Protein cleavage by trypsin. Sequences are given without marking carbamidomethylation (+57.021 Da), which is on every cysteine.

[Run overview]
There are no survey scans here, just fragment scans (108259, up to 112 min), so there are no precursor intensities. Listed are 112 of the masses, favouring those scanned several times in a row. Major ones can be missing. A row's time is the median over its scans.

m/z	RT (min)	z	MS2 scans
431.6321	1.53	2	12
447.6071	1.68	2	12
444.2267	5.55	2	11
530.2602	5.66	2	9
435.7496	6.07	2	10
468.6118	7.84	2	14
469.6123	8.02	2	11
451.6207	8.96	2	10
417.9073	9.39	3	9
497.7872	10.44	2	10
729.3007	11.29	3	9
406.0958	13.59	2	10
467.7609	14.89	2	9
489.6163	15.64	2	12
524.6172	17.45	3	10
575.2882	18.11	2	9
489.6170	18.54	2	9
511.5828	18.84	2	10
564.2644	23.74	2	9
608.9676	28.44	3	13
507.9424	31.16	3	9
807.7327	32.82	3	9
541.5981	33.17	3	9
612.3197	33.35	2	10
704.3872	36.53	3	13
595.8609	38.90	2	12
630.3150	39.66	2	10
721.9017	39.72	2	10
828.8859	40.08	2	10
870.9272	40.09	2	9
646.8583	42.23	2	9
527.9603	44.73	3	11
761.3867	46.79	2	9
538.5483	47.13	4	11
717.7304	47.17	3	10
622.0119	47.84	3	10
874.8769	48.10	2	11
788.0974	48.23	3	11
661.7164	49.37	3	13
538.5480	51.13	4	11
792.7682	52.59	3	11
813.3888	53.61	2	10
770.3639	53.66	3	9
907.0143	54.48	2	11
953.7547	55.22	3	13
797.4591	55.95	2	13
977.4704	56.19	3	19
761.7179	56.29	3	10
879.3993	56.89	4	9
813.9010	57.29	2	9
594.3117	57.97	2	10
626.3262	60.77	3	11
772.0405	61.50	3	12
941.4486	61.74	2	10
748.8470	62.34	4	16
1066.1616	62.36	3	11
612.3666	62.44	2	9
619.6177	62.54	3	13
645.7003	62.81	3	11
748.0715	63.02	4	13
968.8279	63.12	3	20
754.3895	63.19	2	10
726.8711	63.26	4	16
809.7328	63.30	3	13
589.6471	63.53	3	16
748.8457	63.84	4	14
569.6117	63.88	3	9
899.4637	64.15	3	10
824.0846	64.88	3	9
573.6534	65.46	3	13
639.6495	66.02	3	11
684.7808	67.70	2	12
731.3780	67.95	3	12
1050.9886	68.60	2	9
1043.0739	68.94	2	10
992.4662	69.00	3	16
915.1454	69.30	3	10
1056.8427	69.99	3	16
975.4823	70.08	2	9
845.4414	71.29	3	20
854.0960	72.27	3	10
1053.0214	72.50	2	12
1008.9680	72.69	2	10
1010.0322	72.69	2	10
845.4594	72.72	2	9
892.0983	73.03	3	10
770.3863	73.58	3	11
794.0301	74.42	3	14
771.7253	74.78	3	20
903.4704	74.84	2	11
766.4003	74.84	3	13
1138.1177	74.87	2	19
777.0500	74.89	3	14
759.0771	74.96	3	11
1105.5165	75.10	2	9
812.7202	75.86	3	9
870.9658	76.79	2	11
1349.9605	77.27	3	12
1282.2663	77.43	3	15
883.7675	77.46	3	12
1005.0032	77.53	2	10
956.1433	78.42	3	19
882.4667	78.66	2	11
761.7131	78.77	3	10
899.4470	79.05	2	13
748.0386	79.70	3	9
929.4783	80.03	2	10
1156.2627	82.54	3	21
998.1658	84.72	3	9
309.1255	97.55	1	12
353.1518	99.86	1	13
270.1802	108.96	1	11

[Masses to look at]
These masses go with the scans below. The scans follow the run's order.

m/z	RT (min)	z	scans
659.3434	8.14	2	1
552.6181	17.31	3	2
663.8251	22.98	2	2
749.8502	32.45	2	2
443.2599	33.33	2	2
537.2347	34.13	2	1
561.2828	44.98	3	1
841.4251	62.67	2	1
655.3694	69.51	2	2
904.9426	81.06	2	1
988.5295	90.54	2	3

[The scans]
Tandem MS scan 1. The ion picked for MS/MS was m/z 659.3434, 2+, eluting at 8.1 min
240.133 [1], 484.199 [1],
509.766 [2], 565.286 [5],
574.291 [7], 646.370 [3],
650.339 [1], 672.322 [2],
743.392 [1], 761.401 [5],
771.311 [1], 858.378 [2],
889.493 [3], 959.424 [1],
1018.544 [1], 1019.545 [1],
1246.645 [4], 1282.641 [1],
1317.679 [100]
Peptide matches: {"AVEEKDGETVLK": "firm"}
Fragment annotation:
509.766: y9²⁺
565.286: y10-H2O²⁺
574.291: y10²⁺
646.370: y6
650.339: precursor-H2O²⁺
672.322: b6
743.392: y7-H2O
761.401: y7
858.378: b8
889.493: y8
959.424: b9
1018.544: y9
1019.545: y9+i
1246.645: y11
1317.679: precursor

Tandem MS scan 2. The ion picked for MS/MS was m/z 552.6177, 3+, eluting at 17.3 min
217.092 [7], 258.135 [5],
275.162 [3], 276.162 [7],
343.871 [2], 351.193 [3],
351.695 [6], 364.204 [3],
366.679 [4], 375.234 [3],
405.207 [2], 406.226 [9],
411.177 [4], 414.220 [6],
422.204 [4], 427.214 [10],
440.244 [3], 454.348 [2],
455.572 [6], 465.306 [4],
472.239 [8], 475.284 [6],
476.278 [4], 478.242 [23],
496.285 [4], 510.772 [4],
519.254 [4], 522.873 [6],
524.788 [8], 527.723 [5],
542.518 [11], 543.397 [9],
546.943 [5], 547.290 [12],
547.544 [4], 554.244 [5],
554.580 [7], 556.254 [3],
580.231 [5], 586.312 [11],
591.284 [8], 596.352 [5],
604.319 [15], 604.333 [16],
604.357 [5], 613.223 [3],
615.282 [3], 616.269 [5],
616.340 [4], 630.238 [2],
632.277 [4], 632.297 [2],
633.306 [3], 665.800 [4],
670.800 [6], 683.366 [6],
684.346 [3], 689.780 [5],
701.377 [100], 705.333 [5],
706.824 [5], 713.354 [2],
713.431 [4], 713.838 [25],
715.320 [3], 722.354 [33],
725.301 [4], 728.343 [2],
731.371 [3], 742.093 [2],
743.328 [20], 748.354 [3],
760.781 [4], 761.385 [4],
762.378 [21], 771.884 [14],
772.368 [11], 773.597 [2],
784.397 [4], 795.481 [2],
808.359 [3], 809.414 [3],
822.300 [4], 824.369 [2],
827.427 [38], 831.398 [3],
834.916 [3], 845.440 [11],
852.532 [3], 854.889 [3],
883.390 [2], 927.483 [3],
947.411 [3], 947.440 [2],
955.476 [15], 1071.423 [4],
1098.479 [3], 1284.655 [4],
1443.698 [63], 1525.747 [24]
Peptide matches: {"LVLRDDDQPETVQK": "good"}
Fragment annotation:
351.193: y6²⁺
405.207: b7-H2O²⁺
414.220: b7²⁺
427.214: internal-PETV
475.284: y4
478.242: b8²⁺
546.943: precursor-NH3³⁺
586.312: y5-H2O
591.284: b10²⁺
604.333: y5
633.306: b11-NH3²⁺
683.366: y6-H2O
684.346: y6-NH3
701.377: y6
713.354: y12-H2O²⁺
713.838: y12-NH3²⁺
722.354: y12²⁺
771.884: y13²⁺
809.414: b7-H2O
827.427: b7
927.483: a8
955.476: b8
1443.698: y12
1525.747: y13-NH3

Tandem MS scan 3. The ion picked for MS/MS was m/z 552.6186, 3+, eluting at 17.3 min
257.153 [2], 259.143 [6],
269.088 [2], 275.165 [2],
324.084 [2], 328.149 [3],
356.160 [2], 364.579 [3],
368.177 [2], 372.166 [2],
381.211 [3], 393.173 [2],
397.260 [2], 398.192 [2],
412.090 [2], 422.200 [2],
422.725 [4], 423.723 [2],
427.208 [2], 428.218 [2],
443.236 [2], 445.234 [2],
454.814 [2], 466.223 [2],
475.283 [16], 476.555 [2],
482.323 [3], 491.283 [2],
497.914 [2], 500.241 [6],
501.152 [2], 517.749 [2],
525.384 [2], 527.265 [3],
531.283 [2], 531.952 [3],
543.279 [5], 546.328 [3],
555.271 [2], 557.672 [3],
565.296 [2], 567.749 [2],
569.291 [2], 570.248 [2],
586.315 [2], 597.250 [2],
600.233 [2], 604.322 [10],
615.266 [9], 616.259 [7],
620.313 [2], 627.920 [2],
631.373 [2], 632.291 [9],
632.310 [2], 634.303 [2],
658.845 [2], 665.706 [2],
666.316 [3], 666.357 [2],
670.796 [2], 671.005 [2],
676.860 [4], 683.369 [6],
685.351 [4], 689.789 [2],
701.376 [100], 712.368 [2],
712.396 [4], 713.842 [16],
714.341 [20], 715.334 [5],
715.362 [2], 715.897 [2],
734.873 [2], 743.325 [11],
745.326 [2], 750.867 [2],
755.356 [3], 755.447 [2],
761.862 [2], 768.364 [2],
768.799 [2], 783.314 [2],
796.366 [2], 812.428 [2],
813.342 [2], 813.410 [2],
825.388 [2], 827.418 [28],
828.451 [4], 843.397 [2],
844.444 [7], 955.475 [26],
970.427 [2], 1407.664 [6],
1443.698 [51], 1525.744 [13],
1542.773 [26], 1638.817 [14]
The same precursor as scan 2 and at about the same time. The peaks in common include scan 2's b7, b8, y4, y5, y6 and y12.
Peptide matches: {"LVLRDDDQPETVQK": "firm"}
Fragment annotation:
275.165: y2
328.149: internal-PET
475.283: y4
500.241: internal-LRDD
555.271: internal-PETVQ
586.315: y5-H2O
604.322: y5
683.369: y6-H2O
701.376: y6
712.396: b6
713.842: y12-NH3²⁺
714.341: y12-NH3²⁺+i
827.418: b7
955.475: b8
1443.698: y12
1525.744: y13-NH3
1542.773: y13

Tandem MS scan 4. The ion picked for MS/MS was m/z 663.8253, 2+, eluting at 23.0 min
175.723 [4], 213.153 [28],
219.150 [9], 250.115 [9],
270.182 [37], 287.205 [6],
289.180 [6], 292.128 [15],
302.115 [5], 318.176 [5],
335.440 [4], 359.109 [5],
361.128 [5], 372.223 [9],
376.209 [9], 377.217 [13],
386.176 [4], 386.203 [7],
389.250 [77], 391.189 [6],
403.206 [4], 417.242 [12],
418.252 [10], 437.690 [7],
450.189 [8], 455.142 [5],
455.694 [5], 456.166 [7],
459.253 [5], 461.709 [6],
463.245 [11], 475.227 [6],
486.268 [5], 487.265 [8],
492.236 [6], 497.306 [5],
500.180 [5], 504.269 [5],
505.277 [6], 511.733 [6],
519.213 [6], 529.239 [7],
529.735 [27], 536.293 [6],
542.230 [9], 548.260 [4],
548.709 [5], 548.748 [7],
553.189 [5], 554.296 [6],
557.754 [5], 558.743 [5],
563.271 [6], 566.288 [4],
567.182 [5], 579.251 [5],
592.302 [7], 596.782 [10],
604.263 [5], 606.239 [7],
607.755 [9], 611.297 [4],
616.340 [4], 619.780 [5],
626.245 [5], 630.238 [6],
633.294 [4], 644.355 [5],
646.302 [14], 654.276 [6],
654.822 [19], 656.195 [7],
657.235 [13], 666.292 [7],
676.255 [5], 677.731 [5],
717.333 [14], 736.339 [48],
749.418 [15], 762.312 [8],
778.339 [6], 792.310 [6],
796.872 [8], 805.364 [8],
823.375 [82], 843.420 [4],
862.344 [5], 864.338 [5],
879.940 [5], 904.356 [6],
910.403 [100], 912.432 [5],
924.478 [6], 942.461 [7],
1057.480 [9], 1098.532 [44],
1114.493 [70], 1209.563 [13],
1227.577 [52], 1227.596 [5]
Peptide matches: {"VLGFSSADSSSAAK": "firm"}
Fragment annotation:
270.182: b3
289.180: y3
292.128: internal-GFS
318.176: internal-LGF
389.250: a4
417.242: b4
463.245: y5
486.268: b5-H2O
504.269: b5
529.239: y11²⁺
548.748: y12-H2O²⁺
557.754: y12²⁺
654.822: precursor-H2O²⁺
736.339: y8
805.364: y9-H2O
823.375: y9
910.403: y10
1057.480: y11
1114.493: y12
1209.563: y13-H2O
1227.577: y13

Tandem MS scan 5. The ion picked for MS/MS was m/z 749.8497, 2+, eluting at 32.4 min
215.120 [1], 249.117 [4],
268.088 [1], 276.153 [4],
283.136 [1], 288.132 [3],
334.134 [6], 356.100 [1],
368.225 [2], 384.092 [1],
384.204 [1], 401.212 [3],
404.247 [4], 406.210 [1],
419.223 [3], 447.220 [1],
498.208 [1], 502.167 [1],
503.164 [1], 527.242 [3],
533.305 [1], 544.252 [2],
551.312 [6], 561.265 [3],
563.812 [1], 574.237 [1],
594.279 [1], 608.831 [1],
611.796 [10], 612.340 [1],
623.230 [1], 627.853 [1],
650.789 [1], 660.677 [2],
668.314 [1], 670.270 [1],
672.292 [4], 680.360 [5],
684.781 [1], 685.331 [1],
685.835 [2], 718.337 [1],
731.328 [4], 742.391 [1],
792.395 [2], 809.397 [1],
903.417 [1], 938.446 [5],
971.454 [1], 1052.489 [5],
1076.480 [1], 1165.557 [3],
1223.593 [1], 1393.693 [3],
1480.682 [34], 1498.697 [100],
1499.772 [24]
Peptide matches: {"DFGIQEEEFKEK": "good"}
Fragment annotation:
276.153: y2
404.247: y3
533.305: y4-H2O
551.312: y4
561.265: b5
672.292: b6-H2O
680.360: y5
809.397: y6
938.446: y7
1498.697: precursor

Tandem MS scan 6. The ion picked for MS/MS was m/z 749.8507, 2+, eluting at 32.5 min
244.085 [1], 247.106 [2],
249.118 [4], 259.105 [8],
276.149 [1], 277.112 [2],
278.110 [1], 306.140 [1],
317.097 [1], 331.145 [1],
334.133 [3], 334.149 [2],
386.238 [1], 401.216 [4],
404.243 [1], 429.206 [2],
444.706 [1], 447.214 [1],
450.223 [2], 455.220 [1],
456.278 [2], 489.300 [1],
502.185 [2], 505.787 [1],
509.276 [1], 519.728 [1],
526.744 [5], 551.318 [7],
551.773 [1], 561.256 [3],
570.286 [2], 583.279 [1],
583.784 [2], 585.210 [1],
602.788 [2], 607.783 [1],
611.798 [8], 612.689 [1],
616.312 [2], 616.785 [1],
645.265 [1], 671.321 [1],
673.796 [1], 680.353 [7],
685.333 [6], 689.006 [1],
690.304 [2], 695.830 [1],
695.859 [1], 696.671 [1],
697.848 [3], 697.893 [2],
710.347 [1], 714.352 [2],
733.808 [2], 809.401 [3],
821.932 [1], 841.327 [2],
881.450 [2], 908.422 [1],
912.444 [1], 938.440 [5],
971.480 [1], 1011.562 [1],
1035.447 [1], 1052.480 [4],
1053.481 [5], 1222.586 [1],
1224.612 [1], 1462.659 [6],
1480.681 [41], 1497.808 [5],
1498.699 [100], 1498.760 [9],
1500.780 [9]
The same precursor as scan 5 and at about the same time. Shared peaks include that scan's b5, y2, y3, y4, y5, y6 and y7.
Peptide matches: {"DFGIQEEEFKEK": "good"}
Fragment annotation:
276.149: y2
386.238: y3-H2O
404.243: y3
551.318: y4
561.256: b5
680.353: y5
690.304: b6
809.401: y6
938.440: y7
1498.699: precursor

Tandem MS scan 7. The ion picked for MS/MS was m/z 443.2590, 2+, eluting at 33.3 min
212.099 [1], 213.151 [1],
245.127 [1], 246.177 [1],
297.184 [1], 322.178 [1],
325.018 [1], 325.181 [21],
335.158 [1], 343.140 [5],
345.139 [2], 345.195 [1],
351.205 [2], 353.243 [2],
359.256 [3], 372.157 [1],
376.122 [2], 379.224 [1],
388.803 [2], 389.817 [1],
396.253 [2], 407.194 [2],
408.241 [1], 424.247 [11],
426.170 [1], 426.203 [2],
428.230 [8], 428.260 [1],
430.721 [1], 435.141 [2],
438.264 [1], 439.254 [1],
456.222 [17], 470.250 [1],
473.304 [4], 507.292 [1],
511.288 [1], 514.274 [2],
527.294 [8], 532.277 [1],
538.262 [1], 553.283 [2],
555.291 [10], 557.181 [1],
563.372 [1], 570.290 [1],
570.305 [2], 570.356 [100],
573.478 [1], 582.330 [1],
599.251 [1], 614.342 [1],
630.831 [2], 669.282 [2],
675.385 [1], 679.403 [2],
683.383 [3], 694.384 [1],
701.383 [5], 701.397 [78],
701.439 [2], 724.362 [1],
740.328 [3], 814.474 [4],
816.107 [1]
Peptide matches: {"AIMPNLVK": "fair"}
Fragment annotation:
212.099: internal-PN
246.177: y2
343.140: internal-MPN
351.205: y6²⁺
359.256: y3
456.222: internal-IMPN
473.304: y4
570.356: y5
701.397: y6
814.474: y7

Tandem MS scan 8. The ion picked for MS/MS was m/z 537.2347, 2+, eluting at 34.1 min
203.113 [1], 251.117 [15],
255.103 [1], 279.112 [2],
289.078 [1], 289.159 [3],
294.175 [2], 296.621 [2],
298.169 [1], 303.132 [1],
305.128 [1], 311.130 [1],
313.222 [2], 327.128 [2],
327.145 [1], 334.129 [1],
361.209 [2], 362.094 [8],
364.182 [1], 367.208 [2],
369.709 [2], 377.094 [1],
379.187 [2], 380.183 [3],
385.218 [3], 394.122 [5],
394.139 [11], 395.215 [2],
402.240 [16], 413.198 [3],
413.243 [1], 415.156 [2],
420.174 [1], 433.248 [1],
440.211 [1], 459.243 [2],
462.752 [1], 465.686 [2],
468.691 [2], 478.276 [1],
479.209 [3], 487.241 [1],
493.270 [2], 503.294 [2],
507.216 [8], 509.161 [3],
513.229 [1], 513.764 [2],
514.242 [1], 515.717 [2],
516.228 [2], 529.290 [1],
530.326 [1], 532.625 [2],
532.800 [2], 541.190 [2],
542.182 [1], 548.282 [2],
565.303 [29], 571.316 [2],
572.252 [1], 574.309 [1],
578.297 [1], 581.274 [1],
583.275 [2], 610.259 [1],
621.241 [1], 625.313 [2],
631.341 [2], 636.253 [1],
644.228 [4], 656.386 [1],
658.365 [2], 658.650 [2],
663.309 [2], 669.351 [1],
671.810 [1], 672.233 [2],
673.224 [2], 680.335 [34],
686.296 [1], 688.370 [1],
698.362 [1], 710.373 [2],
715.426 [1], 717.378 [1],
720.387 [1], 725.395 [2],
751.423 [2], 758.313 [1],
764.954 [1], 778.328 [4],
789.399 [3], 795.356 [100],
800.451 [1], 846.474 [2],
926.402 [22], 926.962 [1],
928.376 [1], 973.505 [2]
Peptide matches: {"FMDDYIGGR": "firm"}
Fragment annotation:
251.117: a2
279.112: b2
289.159: y3
385.218: y4-NH3
394.122: internal-DDY
394.139: b3
402.240: y4
509.161: b4
548.282: y5-NH3
565.303: y5
644.228: a5
663.309: y6-NH3
672.233: b5
680.335: y6
778.328: y7-NH3
795.356: y7
926.402: y8

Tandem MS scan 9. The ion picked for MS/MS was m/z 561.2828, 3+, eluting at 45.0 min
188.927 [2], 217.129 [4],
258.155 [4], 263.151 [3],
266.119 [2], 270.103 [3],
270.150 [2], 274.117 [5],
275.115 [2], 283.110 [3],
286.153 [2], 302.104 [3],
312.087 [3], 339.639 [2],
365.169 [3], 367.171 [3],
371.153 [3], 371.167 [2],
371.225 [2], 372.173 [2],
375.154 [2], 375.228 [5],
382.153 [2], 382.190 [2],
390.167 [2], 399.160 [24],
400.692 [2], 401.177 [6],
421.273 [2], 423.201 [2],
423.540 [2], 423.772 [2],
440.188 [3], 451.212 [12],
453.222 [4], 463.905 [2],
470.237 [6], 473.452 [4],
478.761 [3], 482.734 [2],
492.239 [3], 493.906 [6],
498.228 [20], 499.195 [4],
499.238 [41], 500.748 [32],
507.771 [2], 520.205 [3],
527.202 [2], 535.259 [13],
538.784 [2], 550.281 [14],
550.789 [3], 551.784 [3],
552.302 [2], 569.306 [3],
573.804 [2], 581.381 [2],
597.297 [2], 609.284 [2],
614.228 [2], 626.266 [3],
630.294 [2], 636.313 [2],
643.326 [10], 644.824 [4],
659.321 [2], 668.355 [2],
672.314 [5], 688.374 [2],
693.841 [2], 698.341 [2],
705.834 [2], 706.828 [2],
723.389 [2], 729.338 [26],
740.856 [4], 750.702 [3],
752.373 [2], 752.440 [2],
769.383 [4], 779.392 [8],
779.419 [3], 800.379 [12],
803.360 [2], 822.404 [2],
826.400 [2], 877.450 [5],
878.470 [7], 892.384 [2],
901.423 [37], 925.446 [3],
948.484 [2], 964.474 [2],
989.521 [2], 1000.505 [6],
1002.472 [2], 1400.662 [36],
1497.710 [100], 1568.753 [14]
Peptide matches: {"IAPDWVVTAGHCISR": "firm"}
Fragment annotation:
258.155: internal-WV-CO
286.153: internal-WV
365.169: y6²⁺
367.171: internal-TAGH
371.225: internal-VVTA
375.228: y3
399.160: internal-PDW
400.692: y7²⁺
401.177: internal-DWV
451.212: y8²⁺
492.239: y9-NH3²⁺
498.228: internal-PDWV
500.748: y9²⁺
535.259: y4
550.281: y10²⁺
597.297: internal-PDWVV
643.326: y11²⁺
672.314: y5
698.341: internal-PDWVVT
729.338: y6
740.856: y13-NH3²⁺
800.379: y7
901.423: y8
1000.505: y9
1400.662: y12
1497.710: y13
1568.753: y14

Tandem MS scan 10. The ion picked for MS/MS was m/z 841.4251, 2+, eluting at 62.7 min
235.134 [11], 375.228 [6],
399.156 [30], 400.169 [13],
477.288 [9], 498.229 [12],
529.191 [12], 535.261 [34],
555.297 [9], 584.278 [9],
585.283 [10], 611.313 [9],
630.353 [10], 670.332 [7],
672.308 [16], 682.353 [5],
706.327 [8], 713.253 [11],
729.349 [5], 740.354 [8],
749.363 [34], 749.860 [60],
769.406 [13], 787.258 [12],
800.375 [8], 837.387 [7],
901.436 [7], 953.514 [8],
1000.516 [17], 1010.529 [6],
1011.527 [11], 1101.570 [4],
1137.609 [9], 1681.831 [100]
Same neutral mass as scan 9, in a different charge state, but 18 min later. The peaks in common include that scan's y3, y4, y6, y7, y8 and y9.
Peptide matches: {"IAPDWVVTAGHCISR": "firm"}
Fragment annotation:
375.228: y3
535.261: y4
682.353: b6
729.349: y6
740.354: y13-H2O²⁺
749.363: y13²⁺
749.860: y13²⁺+i
800.375: y7
901.436: y8
953.514: b9
1000.516: y9
1010.529: b10
1681.831: precursor

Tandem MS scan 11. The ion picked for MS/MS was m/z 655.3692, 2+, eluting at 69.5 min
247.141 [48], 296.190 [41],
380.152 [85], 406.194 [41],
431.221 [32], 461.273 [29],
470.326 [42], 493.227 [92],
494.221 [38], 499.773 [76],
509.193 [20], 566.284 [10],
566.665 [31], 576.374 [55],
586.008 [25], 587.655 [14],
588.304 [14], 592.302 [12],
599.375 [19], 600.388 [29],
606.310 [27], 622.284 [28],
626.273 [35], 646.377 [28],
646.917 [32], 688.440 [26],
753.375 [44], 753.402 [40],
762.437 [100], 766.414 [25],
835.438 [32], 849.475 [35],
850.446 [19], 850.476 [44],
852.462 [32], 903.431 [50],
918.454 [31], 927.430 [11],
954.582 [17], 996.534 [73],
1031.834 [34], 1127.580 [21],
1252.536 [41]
Peptide matches: {"LTVFSYEILPK": "firm"}
Fragment annotation:
406.194: internal-YEI
461.273: b4
470.326: y4
493.227: internal-SYEI
599.375: y5
762.437: y6
849.475: y7
996.534: y8

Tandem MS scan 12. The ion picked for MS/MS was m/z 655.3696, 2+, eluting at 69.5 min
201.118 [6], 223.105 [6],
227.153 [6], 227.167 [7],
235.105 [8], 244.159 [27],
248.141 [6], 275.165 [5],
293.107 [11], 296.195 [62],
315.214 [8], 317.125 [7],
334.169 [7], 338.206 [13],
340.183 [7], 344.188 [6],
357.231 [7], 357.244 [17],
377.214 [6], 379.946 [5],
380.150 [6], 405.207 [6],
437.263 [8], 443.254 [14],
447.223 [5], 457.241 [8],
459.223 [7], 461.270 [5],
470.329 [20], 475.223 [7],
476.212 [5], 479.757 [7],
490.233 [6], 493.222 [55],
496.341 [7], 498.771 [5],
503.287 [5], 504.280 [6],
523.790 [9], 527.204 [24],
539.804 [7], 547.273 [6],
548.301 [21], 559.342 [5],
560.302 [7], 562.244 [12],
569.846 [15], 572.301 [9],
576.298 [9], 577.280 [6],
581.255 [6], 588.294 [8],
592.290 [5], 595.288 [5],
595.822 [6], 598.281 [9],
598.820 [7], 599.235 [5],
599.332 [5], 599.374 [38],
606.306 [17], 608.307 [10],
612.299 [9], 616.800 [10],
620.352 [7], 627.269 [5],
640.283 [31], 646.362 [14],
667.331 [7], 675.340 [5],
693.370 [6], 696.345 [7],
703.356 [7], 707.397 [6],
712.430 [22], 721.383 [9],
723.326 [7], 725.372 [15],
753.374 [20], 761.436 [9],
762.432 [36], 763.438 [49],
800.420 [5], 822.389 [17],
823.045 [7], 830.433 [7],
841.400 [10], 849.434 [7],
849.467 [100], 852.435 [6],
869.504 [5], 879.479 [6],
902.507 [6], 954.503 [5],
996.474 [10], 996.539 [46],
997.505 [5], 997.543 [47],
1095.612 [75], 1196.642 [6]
Same precursor as scan 11 and at about the same time. The peaks in common include that scan's b4, y4, y5, y6, y7 and y8.
Peptide matches: {"LTVFSYEILPK": "firm"}
Fragment annotation:
244.159: y2
296.195: b3-H2O
357.244: y3
443.254: b4-H2O
461.270: b4
470.329: y4
493.222: internal-SYEI
498.771: y8²⁺
527.204: internal-FSYE
548.301: b5
598.820: y10²⁺
599.374: y5
646.362: precursor-H2O²⁺
693.370: b6-H2O
762.432: y6
822.389: b7-H2O
849.467: y7
996.539: y8
997.543: y8+i
1095.612: y9
1196.642: y10

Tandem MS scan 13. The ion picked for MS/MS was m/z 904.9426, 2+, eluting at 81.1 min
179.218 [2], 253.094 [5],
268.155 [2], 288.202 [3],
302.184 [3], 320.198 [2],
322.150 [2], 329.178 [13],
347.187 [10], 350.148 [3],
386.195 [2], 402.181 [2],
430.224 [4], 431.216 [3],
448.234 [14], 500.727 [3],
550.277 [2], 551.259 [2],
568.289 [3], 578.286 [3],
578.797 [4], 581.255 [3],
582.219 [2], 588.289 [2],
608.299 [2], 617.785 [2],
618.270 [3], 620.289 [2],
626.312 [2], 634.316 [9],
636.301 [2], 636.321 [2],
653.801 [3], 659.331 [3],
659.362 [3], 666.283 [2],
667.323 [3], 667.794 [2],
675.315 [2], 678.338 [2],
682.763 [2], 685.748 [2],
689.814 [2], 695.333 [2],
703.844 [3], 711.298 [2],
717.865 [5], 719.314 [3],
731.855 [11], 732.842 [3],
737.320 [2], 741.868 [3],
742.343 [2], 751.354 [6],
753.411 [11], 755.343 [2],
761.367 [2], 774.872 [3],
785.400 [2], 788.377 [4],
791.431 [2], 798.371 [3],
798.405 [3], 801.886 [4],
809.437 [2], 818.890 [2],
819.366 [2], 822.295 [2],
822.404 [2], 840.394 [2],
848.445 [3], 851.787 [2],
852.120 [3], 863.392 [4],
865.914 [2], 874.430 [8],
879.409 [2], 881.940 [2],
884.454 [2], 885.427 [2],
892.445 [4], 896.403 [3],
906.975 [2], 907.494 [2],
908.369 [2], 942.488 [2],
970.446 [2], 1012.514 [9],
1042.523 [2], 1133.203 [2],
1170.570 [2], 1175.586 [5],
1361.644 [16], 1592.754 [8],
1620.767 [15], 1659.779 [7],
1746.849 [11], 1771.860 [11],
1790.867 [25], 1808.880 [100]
Peptide matches: {"KPAIDDIMGAYWTGTGI": "good"}
Fragment annotation:
329.178: y4-H2O
347.187: y4
430.224: y5-H2O
448.234: y5
588.289: b11²⁺
634.316: y6
731.855: b13²⁺
751.354: b14-H2O²⁺
753.411: b7
801.886: b15-H2O²⁺
884.454: b8
1012.514: b10
1175.586: b11
1361.644: b12
1620.767: b15
1659.779: b16-H2O
1808.880: precursor

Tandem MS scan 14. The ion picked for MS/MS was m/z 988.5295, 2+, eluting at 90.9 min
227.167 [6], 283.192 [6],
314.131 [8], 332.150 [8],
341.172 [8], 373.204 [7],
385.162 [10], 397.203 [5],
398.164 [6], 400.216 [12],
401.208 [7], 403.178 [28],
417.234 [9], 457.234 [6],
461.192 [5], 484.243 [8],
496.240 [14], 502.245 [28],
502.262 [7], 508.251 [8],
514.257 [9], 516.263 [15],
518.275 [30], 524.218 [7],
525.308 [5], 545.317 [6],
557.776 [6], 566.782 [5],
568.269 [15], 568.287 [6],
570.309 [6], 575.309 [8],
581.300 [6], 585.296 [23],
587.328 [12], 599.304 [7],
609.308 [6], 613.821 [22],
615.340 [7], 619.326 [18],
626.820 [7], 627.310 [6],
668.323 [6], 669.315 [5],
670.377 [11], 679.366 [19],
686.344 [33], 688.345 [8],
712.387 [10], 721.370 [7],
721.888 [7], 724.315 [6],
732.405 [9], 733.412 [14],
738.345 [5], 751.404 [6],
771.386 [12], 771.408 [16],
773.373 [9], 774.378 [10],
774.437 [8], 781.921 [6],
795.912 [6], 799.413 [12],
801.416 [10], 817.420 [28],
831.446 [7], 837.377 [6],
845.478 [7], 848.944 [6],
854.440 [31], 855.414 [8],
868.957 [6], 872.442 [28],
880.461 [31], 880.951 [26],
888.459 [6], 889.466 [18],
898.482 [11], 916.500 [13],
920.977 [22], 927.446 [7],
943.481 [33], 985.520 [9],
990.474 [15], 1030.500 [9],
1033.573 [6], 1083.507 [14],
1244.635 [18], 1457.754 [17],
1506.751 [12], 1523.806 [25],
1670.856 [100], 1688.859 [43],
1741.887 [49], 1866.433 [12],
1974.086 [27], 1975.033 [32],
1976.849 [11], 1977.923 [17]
Peptide matches: {"SALQNATSVASTLLTTEAVV": "firm"}
Fragment annotation:
373.204: internal-ASTL
400.216: b4
403.178: internal-TTEA
417.234: y4
496.240: b5-H2O
514.257: b5
518.275: y5
568.269: b6-NH3
585.296: b6
619.326: y6
668.323: b7-H2O
669.315: b7-NH3
686.344: b7
732.405: y7
773.373: b8
845.478: y8
854.440: b9-H2O
855.414: b9-NH3
872.442: b9
943.481: b10
1030.500: b11
1033.573: y10
1244.635: b13
1670.856: b17-H2O
1688.859: b17
1741.887: b18-H2O

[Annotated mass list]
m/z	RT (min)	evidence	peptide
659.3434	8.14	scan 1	AVEEKDGETVLK
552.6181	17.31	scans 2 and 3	LVLRDDDQPETVQK
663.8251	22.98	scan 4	VLGFSSADSSSAAK
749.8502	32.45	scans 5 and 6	DFGIQEEEFKEK
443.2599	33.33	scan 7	AIMPNLVK (uncertain)
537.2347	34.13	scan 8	FMDDYIGGR
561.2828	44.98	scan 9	IAPDWVVTAGHCISR
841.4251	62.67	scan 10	IAPDWVVTAGHCISR
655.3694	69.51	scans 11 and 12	LTVFSYEILPK
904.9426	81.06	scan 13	KPAIDDIMGAYWTGTGI
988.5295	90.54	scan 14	SALQNATSVASTLLTTEAVV